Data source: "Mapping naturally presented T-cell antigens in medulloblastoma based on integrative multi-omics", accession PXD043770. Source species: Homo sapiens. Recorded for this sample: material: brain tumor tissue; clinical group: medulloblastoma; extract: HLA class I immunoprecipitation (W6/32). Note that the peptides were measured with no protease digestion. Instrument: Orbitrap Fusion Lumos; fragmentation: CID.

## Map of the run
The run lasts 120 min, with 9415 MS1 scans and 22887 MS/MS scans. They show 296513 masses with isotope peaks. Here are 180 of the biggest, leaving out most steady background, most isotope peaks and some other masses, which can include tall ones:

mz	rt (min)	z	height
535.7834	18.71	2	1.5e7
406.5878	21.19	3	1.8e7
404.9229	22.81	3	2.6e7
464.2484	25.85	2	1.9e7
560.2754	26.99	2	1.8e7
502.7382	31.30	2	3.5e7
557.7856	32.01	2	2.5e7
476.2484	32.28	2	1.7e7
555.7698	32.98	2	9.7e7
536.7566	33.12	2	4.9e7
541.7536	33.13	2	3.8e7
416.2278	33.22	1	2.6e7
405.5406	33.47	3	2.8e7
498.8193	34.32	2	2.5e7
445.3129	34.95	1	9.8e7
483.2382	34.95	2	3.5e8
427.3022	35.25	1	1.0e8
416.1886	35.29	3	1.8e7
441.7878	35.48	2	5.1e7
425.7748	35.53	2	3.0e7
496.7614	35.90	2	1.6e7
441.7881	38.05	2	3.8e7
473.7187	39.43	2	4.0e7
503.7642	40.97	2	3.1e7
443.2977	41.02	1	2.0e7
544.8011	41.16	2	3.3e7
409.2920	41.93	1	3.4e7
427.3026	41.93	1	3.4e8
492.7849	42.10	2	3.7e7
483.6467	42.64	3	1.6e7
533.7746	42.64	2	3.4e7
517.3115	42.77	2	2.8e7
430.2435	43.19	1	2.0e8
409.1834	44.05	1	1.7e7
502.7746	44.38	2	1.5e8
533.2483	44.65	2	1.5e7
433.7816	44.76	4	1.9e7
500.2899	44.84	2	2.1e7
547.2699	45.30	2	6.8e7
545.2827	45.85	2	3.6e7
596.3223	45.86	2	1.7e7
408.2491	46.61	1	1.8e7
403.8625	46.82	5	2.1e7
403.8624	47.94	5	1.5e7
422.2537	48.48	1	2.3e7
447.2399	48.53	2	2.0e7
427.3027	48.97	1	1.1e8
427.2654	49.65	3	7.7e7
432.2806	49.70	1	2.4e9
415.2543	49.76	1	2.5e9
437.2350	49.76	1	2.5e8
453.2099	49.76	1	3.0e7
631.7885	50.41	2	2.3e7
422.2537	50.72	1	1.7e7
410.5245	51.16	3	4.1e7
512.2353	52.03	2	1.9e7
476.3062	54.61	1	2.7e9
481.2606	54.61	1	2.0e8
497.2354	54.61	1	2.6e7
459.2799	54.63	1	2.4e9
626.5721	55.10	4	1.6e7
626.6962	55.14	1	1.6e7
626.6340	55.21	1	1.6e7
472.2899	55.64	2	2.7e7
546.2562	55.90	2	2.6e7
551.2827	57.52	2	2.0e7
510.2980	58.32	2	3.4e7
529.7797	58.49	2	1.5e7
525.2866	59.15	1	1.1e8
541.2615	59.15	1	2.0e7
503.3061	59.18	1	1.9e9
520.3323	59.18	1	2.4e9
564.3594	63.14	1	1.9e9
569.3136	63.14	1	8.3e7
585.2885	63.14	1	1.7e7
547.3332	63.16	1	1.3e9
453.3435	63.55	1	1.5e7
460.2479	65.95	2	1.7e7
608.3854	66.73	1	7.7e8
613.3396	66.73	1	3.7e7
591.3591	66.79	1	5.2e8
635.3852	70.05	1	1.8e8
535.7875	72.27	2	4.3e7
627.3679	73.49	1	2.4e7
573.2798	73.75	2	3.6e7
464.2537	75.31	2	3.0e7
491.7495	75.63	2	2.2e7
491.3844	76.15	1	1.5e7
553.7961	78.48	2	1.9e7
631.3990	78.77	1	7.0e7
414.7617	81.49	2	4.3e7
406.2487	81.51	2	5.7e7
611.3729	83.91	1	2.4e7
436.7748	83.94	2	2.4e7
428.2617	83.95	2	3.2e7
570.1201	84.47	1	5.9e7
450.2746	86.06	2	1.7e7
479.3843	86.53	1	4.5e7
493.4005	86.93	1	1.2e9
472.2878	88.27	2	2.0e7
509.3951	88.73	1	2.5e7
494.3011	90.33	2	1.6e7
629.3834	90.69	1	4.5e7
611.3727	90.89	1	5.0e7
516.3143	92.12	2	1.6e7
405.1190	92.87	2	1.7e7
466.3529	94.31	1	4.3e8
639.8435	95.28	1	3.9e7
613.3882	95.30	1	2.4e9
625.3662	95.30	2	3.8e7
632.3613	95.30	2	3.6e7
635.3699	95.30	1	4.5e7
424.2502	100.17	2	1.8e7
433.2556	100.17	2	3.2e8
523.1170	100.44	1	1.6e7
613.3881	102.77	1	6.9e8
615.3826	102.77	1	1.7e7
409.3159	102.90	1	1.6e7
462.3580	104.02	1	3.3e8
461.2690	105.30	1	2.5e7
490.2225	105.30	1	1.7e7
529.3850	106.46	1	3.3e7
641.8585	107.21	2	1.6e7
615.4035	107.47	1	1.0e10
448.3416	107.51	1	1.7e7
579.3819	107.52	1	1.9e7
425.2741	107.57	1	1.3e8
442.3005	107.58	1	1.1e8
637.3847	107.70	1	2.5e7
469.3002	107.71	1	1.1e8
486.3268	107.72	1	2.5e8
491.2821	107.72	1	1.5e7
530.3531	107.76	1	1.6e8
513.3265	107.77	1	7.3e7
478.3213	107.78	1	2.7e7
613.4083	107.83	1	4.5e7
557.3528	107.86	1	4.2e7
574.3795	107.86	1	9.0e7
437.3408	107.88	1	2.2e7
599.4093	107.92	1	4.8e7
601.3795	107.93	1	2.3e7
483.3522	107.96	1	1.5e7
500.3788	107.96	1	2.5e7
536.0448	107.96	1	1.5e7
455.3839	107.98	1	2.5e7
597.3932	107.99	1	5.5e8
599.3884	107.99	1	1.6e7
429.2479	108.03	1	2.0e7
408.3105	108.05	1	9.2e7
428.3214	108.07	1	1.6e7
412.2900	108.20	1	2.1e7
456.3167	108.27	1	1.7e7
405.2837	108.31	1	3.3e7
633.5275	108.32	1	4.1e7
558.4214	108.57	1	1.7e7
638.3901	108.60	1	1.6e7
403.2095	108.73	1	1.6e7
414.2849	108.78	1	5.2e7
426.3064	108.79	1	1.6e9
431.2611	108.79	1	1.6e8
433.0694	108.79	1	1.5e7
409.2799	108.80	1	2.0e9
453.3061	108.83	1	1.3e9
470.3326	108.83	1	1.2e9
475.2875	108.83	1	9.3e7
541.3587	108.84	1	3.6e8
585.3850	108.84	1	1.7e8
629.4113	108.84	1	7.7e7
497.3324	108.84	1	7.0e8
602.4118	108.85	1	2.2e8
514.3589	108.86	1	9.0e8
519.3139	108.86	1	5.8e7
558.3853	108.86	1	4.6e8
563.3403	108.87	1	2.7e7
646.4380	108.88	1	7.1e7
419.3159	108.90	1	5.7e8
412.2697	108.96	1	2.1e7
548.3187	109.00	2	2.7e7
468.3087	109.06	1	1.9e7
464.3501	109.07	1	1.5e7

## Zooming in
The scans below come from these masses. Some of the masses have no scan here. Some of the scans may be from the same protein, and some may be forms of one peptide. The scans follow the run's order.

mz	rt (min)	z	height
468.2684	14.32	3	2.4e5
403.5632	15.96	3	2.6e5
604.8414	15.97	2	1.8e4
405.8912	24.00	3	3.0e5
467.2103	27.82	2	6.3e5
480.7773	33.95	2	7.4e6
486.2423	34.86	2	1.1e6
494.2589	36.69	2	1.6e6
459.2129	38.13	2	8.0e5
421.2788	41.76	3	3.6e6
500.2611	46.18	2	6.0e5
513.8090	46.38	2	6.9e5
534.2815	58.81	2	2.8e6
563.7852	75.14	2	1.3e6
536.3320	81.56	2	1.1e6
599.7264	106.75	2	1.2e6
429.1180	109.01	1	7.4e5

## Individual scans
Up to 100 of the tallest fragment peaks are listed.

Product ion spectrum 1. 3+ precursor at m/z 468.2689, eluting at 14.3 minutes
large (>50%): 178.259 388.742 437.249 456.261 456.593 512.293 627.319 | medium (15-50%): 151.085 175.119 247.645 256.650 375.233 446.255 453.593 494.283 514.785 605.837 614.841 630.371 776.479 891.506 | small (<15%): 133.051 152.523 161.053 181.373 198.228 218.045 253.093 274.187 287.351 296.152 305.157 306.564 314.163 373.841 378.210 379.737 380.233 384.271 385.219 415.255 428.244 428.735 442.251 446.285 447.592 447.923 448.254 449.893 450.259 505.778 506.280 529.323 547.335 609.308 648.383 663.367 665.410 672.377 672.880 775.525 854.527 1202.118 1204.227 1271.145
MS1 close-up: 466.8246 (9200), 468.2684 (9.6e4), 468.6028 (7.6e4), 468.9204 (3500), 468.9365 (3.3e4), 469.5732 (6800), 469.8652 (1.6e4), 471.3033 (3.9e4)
Peaks accounted for:
  512.293 y4
  627.319 y5
  388.742 b6++
  437.249 b7-H2O++
  446.255 b7++
  375.233 y3
  605.837 b10-H2O++
  256.650 y4++
  514.785 b8++
  630.371 b5-H2O
  614.841 b10++
  247.645 y4-H2O++
  175.119 y1
  776.479 b6
  891.506 b7
  494.283 y4-H2O
  314.163 y5++
  379.737 b6-H2O++
  305.157 y5-H2O++
  609.308 y5-H2O
  648.383 b5
  384.271 b3
  428.735 y7++
  274.187 y2
  547.335 b4
  253.093 internal DH
  378.210 y6++
  529.323 b4-H2O
  506.280 b8-H2O++ 13C
  505.778 b8-H2O++
Ranked matches:
1. RVKYTKDHTVR: 0.99
Protein: Transcription intermediary factor 1-beta (TRIM28, Q13263)

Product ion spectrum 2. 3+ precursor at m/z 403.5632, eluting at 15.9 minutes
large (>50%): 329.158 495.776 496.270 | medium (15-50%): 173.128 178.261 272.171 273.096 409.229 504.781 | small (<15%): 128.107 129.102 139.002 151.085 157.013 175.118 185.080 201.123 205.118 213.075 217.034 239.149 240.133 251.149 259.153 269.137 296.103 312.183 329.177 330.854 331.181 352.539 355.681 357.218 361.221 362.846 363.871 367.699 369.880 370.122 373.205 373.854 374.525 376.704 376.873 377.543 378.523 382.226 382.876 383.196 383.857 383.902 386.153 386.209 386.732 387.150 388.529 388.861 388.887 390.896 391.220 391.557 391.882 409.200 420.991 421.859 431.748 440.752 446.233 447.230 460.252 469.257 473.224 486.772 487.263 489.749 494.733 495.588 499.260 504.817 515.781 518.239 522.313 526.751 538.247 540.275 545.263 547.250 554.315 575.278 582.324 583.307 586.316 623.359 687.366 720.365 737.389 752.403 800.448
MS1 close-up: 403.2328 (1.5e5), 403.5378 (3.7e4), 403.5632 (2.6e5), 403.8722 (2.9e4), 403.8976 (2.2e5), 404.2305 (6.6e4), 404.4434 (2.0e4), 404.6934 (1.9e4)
Peaks accounted for:
  496.270 y8-NH3++
  495.776 y8-H2O++
  504.781 y8++
  173.128 a2
  272.171 y2
  409.229 y3
  440.752 y7++
  201.123 b2
  752.403 y6
  205.118 y3++
  175.118 y1
  312.183 y5++
  623.359 y5
  469.257 b8++
  369.880 y9+++
  687.366 b6
  554.315 y9++
  800.448 b7
  522.313 y4
  586.316 b5
  367.699 y6-H2O++
  329.177 b3
  460.252 b8-H2O++
  431.748 y7-H2O++
  376.704 y6++
  251.149 internal IH
  391.220 y3-H2O
Ranked matches:
1. TVQKETIHPR: 0.99
Protein: Pre-mRNA-processing-splicing factor 8 (PRPF8, Q6P2Q9)

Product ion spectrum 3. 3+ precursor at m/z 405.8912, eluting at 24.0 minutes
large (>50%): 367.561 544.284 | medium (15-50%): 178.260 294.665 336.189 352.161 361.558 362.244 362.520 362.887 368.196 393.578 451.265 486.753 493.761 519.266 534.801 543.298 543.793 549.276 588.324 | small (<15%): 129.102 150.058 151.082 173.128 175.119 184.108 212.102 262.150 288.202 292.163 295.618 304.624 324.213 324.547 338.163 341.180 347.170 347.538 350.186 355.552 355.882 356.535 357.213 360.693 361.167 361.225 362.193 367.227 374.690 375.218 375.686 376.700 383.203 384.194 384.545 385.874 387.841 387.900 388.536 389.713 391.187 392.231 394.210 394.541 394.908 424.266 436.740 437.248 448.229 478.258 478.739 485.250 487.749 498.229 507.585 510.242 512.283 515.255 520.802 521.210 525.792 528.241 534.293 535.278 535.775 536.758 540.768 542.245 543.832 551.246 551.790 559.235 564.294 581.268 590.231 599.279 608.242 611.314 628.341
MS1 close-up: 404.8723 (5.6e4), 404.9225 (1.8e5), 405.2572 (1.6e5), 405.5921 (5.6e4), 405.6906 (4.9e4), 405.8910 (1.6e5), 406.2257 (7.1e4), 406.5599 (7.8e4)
Peaks accounted for:
  544.284 y9++
  294.665 y4++
  588.324 y4
  451.265 y3
  493.761 y8++
  535.775 y9-NH3++
  535.278 y9-H2O++
  498.229 b5-NH3
  374.690 b7-NH3++
  436.740 y7++
  611.314 b6-NH3
  383.203 b7++
  628.341 b6
  485.250 y8-NH3++
  288.202 y2
  515.255 b5
Ranked matches:
1. KTNNGIHYRL: 0.99
Protein: Transcription factor COE1 (EBF1, Q9UH73) (or a close relative)

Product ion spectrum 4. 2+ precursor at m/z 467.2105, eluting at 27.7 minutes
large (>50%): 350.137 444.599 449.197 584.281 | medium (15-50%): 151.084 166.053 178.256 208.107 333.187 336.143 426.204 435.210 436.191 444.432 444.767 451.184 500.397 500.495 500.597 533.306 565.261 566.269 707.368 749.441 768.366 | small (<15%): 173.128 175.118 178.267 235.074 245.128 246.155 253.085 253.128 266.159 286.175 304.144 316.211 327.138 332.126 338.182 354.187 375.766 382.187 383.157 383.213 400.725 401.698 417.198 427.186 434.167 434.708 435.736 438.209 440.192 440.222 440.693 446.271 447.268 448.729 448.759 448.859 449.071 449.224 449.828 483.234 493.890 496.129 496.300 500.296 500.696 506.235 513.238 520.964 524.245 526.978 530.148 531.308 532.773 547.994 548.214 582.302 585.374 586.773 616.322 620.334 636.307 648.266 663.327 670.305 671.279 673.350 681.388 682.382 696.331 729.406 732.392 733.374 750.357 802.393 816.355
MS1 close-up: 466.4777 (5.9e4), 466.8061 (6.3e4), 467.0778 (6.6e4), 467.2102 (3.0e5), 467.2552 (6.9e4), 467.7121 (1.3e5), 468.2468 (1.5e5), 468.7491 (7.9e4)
Peaks accounted for:
  350.137 y3
  584.281 b5
  768.366 b7
  566.269 b5-H2O
  336.143 y6-H2O++
  166.053 y1
  435.210 precursor-CH4SO++
  451.184 y4
  750.357 b7-H2O
  332.126 y3-H2O
  235.074 y2-H2O
  253.085 y2
  483.234 b4
  382.187 b3
  245.128 b2
  671.279 y6-H2O
  663.327 b6-H2O
Ranked matches:
1. FPHTTPSM[+15.9949]: 0.99
Protein: Poly(rC)-binding protein 2 (PCBP2, Q15366)

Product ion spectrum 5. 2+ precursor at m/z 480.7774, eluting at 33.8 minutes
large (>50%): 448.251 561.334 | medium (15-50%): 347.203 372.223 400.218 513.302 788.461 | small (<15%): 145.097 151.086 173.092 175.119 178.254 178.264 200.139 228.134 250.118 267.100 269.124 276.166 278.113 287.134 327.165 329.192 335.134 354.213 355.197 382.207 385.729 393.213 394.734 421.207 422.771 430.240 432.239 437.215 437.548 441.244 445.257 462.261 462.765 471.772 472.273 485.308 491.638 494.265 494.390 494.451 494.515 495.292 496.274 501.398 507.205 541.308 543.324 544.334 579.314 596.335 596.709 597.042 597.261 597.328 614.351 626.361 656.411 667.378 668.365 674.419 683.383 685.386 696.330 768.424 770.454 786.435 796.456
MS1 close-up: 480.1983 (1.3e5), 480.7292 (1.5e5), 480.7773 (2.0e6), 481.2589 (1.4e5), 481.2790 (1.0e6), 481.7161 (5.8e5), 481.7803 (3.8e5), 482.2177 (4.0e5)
Peaks accounted for:
  561.334 y5
  448.251 y4
  400.218 b4
  513.302 b5
  347.203 y3
  372.223 a4
  788.461 y7
  614.351 b6
  276.166 y2
  674.419 y6
  287.134 b3
  543.324 y5-H2O
  496.274 b5-NH3
  394.734 y7++
  495.292 b5-H2O
  685.386 b7
  596.335 b6-H2O
  385.729 y7-H2O++
  597.328 b6-NH3
  269.124 b3-H2O
  200.139 internal NI-CO
  667.378 b7-H2O
  485.308 a5
  471.772 precursor-H2O++
  175.119 y1
  173.092 b2
  430.240 y4-H2O
  668.365 b7-NH3
  382.207 b4-H2O
  786.435 b8
  228.134 internal NI
  770.454 y7-H2O
  656.411 y6-H2O
  445.257 y8++
  145.097 a2
  329.192 y3-H2O
  768.424 b8-H2O
Ranked matches:
1. ATNILTATR: 0.99
Protein: Arf-GAP with coiled-coil, ANK repeat and PH domain-containing protein 2 (ACAP2, Q15057)

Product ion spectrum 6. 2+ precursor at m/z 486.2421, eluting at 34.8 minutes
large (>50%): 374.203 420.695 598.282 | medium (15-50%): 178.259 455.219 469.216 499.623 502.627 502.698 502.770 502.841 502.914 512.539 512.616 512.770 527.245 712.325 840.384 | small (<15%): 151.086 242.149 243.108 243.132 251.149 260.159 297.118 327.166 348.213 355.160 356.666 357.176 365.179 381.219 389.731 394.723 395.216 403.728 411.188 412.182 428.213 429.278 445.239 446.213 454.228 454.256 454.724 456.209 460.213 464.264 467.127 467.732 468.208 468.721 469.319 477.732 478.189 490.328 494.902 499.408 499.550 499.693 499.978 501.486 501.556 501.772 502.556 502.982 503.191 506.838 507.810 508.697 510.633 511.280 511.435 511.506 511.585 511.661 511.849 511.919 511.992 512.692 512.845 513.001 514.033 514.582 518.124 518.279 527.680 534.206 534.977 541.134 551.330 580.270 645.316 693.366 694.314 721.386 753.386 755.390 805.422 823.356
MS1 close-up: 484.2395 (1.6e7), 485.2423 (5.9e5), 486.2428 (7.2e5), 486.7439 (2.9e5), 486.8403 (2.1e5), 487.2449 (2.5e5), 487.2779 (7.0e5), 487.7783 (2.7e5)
Peaks accounted for:
  598.282 b6
  374.203 y3
  840.384 b8
  527.245 b5
  712.325 b7
  445.239 y4
  357.176 y3-NH3
  355.160 internal PQE
  580.270 b6-H2O
  428.213 y4-NH3
  456.209 b4
  823.356 b8-NH3
  243.132 y2-NH3
  477.732 precursor-NH3++
  260.159 y2
  242.149 y2-H2O
  694.314 b7-H2O
  327.166 b3
  645.316 y6
Ranked matches:
1. TPQEAANQL: 0.98
Protein: Protein NYNRIN (NYNRIN, Q9P2P1)

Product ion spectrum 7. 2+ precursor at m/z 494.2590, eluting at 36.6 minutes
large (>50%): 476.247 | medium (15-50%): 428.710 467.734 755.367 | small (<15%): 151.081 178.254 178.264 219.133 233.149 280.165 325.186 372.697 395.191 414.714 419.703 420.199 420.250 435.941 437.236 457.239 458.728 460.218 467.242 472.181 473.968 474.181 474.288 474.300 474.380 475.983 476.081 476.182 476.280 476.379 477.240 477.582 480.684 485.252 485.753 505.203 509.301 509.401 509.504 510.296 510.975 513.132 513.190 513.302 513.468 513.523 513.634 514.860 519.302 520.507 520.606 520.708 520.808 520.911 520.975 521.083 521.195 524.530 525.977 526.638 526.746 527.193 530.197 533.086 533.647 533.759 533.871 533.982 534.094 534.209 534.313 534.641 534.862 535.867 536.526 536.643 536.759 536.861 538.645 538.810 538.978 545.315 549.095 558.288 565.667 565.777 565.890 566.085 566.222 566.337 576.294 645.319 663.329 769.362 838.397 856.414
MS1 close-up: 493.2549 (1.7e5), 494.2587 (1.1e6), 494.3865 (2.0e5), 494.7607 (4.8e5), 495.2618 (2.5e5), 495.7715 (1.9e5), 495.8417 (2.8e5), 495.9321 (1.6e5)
Peaks accounted for:
  755.367 b8
  645.319 y7-H2O
  856.414 b9
  457.239 y5-H2O
  233.149 y2
  663.329 y7
  485.252 precursor-H2O++
  558.288 y6-H2O
  325.186 b3
  395.191 b4-NH3
  576.294 y6
  838.397 b9-H2O
Ranked matches:
1. QPVSTGGQTL: 0.90
Protein: Myocardin-related transcription factor B (MRTFB, Q9ULH7)

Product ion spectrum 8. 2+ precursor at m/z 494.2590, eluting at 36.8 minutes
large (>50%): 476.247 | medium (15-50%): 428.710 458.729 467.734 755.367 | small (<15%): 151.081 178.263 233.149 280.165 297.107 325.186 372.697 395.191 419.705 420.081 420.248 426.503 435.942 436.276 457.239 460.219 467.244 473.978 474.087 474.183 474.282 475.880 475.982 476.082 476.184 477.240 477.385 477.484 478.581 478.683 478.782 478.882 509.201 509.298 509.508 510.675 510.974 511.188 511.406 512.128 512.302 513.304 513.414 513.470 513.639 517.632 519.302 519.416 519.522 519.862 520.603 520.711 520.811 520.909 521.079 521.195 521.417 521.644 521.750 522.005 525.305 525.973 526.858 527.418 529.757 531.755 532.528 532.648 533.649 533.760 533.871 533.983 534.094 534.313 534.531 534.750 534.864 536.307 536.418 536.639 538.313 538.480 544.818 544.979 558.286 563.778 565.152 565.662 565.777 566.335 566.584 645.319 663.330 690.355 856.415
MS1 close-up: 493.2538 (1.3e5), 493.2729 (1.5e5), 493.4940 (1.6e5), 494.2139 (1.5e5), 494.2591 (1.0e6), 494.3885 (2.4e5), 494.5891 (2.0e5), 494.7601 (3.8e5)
Same precursor as scan 7 and at about the same time. Shared peaks include that scan's b3, b8, b9, y2 and y7.
Peaks accounted for:
  755.367 b8
  856.415 b9
  645.319 y7-H2O
  457.239 y5-H2O
  233.149 y2
  663.330 y7
  325.186 b3
  558.286 y6-H2O
  395.191 b4-NH3
Ranked matches:
1. QPVSTGGQTL: 0.90
Protein: Myocardin-related transcription factor B (MRTFB, Q9ULH7)

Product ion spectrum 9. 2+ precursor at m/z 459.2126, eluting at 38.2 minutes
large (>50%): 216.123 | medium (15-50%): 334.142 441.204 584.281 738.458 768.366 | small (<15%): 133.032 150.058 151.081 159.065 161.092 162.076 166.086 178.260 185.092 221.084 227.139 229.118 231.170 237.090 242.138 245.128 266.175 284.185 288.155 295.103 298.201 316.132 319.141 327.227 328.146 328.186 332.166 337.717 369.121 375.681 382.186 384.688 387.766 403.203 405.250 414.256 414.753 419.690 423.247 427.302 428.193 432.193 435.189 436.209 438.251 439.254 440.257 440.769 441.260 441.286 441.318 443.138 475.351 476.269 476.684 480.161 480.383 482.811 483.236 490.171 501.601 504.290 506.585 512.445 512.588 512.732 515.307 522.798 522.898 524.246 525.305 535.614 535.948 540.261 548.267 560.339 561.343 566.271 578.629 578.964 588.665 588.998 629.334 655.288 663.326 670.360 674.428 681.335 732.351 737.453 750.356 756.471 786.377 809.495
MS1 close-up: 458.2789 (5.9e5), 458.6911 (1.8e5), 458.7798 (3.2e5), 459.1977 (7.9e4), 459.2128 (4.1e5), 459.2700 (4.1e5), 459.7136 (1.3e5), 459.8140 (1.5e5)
Relative to scan 4, this peptide measures about 16.00 Da lighter. The peaks in common include scan 4's b2, b3, b4, b5 and b7. Moved by the same mass: that scan's y1 to 150.058, y2 to 237.090, y3 to 334.142, y4 to 435.189.
Peaks accounted for:
  768.366 b7
  334.142 y3
  584.281 b5
  566.271 b5-H2O
  328.146 y6-H2O++
  150.058 y1
  750.356 b7-H2O
  237.090 y2
  435.189 y4
  316.132 y3-H2O
  384.688 b7++
  375.681 b7-H2O++
  382.186 b3
  483.236 b4
  663.326 b6-H2O
  681.335 b6
  245.128 b2
  655.288 y6-H2O
  332.166 b6-H2O++
Ranked matches:
1. FPHTTPSM: 0.99
Protein: Poly(rC)-binding protein 2 (PCBP2, Q15366)

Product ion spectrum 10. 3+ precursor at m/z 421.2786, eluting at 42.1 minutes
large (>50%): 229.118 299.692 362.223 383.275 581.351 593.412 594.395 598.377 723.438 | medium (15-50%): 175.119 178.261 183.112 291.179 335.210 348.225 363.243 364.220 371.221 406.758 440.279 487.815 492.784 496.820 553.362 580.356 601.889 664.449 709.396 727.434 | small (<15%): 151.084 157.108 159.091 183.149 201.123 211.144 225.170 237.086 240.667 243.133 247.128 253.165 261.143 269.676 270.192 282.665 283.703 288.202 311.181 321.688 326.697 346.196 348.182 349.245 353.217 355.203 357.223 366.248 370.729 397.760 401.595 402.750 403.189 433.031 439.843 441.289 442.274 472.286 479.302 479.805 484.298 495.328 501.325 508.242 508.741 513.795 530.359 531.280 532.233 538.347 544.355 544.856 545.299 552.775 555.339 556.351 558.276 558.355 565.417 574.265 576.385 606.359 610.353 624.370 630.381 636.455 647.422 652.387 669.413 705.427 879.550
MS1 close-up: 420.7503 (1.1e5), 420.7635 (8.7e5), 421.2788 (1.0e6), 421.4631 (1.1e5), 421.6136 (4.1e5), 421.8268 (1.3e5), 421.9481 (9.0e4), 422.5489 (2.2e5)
Peaks accounted for:
  299.692 y5++
  383.275 b3
  598.377 y5
  593.412 b5
  581.351 y5-NH3
  664.449 b6
  553.362 y10++
  291.179 y5-NH3++
  487.815 b9++
  440.279 y8++
  496.820 y9++
  175.119 y1
  335.210 y6++
  183.149 internal LP-CO
  636.455 a6
  484.298 y4-NH3
  211.144 internal LP
  576.385 b5-NH3
  652.387 y6-NH3
  669.413 y6
  366.248 b3-NH3
  501.325 y4
  544.856 b10++ 13C
  544.355 b10++
  647.422 b6-NH3
  288.202 y2
  565.417 a5
  326.697 y6-NH3++
  157.108 y1-H2O
  270.192 b2
  253.165 b2-NH3
  479.805 b9-NH3++ 13C
  479.302 b9-NH3++
  311.181 internal PGR
  879.550 y8
  240.667 b4++
Ranked matches:
1. RLLPLAPGRLR: 0.99
Protein: N-acetylglucosamine-6-sulfatase (GNS, P15586)

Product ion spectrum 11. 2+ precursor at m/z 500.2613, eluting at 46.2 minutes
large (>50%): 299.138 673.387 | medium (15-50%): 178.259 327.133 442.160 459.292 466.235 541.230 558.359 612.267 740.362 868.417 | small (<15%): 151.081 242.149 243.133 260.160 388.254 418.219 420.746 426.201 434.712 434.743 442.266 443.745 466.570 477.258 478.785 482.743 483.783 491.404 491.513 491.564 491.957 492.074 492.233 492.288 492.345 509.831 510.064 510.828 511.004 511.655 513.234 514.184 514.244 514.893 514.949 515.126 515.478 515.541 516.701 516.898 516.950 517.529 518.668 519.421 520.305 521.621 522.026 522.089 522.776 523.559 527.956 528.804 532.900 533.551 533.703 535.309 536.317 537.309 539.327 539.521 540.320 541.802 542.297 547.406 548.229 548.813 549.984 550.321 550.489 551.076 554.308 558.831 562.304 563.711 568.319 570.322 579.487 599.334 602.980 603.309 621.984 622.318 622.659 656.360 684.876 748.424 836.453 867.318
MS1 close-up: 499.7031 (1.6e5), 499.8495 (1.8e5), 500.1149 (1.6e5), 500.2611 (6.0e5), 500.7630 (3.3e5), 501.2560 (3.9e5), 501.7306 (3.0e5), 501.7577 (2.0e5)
Peaks accounted for:
  673.387 y6
  299.138 a2
  459.292 y4
  327.133 b2
  868.417 b7
  442.160 b3
  558.359 y5
  541.230 b4
  740.362 b6
  612.267 b5
  388.254 y3
  656.360 y6-NH3
  513.234 a4
  434.712 b7++
  260.160 y2
  242.149 y2-H2O
  243.133 y2-NH3
  836.453 y7
  442.266 y4-NH3
  426.201 b7-NH3++
Ranked matches:
1. YYDVAKQL: 0.99
Protein: Ankyrin repeat domain-containing protein 11 (ANKRD11, Q6UB99)

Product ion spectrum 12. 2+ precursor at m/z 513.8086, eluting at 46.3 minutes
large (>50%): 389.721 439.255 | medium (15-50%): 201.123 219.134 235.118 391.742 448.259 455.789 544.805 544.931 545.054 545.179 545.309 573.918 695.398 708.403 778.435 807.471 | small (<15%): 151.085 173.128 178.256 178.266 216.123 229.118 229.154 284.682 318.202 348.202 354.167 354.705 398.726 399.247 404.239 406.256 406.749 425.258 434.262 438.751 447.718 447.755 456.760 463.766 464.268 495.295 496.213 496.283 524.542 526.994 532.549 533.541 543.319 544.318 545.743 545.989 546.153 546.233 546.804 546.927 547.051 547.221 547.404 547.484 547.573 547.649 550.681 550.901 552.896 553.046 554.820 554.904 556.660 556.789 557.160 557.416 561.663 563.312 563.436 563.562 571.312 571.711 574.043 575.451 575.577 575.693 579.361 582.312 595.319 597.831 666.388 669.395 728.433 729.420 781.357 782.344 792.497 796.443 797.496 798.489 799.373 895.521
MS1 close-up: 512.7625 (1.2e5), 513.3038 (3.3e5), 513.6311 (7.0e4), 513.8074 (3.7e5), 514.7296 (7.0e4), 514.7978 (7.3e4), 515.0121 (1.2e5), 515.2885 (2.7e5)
Peaks accounted for:
  439.255 b8-H2O++
  389.721 b7-H2O++
  448.259 b8++
  778.435 b7-H2O
  235.118 b2
  695.398 b6
  796.443 b7
  398.726 b7++
  792.497 y7
  895.521 b8
  582.312 b5
  354.167 b3-H2O
  348.202 b6++
Ranked matches:
1. HPHPLITVL: 0.65
2. none of these: 0.35
Protein: Focadhesin (FOCAD, Q5VW36), if the peptide is right

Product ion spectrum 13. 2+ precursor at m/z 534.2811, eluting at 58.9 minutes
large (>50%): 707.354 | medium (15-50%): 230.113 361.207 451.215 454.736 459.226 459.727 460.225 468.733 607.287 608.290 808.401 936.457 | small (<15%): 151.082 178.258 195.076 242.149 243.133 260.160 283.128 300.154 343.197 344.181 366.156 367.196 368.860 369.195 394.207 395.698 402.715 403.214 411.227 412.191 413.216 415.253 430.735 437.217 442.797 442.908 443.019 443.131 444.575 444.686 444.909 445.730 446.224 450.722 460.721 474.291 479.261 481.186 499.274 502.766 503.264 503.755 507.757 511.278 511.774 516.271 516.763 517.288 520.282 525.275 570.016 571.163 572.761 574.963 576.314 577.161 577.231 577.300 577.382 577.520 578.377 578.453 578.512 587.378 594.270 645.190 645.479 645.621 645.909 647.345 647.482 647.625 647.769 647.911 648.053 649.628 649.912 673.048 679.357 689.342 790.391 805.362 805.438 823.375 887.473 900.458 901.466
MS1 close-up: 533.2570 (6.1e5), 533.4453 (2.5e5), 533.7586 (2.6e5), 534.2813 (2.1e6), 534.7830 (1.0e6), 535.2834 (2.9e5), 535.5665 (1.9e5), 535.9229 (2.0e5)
Peaks accounted for:
  707.354 b6
  468.733 b8++
  808.401 b7
  361.207 y3
  459.727 b8-H2O++
  936.457 b8
  230.113 internal TQ
  344.181 y3-NH3
  242.149 y2-H2O
  594.270 b5
  790.391 b7-H2O
  260.160 y2
  243.133 y2-NH3
  474.291 y4
  525.275 precursor-H2O++
  479.261 internal HDLI
  411.227 y7-H2O++
  481.186 b4
  576.314 internal PHDLI
  395.698 b7-H2O++
  679.357 a6
  587.378 y5
  366.156 b3
  343.197 y3-H2O
  689.342 b6-H2O
Ranked matches:
1. MPHDLITQL: 0.99
Protein: Gamma-tubulin complex component 2 (TUBGCP2, Q9BSJ2)

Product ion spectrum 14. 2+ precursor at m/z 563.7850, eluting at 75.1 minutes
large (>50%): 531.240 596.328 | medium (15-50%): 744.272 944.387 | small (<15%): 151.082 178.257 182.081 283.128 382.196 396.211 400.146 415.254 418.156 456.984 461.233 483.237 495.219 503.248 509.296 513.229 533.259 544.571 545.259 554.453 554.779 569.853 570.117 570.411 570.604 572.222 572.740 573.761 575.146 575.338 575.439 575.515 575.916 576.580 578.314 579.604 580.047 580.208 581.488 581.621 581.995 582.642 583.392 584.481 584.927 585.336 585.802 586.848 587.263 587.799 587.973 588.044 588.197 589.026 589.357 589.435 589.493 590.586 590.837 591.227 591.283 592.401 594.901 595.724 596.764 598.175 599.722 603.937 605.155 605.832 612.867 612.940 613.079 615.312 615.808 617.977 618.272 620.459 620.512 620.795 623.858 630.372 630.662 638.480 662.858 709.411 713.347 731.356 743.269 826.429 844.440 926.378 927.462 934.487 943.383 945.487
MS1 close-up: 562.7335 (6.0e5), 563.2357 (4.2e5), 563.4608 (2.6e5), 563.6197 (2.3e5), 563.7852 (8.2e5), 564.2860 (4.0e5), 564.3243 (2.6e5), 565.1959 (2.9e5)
Peaks accounted for:
  596.328 y5
  531.240 b6
  709.411 y6
  844.440 b9
  513.229 b6-H2O
  731.356 b8
  945.487 b10
  396.211 y3
  283.128 y2
  618.272 b7
  418.156 b5
  509.296 y4
  182.081 y1
  578.314 y5-H2O
  415.254 internal SLLT
  400.146 b5-H2O
  713.347 b8-H2O
  934.487 y9-H2O
  503.248 a6
  826.429 b9-H2O
  554.779 precursor-H2O++
Ranked matches:
1. SSDGAISLLTY: 0.99
Protein: Protein SEC13 homolog (SEC13, P55735)
Probably co-isolated: FADDMYSLY/2 at m/z 562.73, with y3 382.196, y4 545.259, b5 580.208, b6 743.269, b8 943.383

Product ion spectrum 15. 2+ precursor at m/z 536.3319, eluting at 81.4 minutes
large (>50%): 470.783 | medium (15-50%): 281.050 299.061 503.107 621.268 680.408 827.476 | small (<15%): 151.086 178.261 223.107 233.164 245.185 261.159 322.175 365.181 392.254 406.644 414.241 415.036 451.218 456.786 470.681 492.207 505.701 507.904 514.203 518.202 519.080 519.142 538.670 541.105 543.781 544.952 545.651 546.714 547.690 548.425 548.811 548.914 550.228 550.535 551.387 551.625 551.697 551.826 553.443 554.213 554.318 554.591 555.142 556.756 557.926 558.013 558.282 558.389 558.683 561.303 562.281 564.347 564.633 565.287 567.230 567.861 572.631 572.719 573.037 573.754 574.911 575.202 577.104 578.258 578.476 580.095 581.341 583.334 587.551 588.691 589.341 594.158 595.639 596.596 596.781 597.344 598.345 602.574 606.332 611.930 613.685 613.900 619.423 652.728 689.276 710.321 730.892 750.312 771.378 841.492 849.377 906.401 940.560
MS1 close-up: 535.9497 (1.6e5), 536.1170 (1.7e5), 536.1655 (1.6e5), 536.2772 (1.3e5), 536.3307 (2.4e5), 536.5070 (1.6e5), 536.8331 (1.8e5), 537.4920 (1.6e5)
Peaks accounted for:
  470.783 b8++
  827.476 b7
  680.408 b6
  940.560 b8
  414.241 b7++
  245.185 y2
  392.254 y3
  581.341 b5
Ranked matches:
1. RPVDIVFLL: 0.98
Protein: Collagen alpha-2(VI) chain (COL6A2, P12110)

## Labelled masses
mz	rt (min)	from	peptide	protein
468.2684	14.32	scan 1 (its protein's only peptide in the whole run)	RVKYTKDHTVR	TRIM28 (rests on one peptide)
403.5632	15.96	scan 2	TVQKETIHPR	PRPF8
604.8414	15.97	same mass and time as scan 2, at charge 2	TVQKETIHPR	PRPF8
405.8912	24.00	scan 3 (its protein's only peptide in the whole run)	KTNNGIHYRL	EBF1 (or a close relative) (rests on one peptide)
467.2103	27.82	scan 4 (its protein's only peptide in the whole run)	FPHTTPSM[+15.9949]	PCBP2 (rests on one peptide)
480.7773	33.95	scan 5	ATNILTATR	ACAP2
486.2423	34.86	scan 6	TPQEAANQL	NYNRIN
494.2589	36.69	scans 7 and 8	QPVSTGGQTL	MRTFB
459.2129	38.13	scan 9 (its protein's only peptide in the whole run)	FPHTTPSM	PCBP2 (rests on one peptide)
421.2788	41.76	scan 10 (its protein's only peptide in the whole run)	RLLPLAPGRLR	GNS (rests on one peptide)
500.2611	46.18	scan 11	YYDVAKQL	ANKRD11
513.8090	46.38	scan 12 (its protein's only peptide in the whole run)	HPHPLITVL (uncertain)	FOCAD, if the peptide is right (rests on one peptide)
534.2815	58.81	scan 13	MPHDLITQL	TUBGCP2
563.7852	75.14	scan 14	SSDGAISLLTY	SEC13
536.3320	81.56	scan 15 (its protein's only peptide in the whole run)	RPVDIVFLL	COL6A2 (rests on one peptide)
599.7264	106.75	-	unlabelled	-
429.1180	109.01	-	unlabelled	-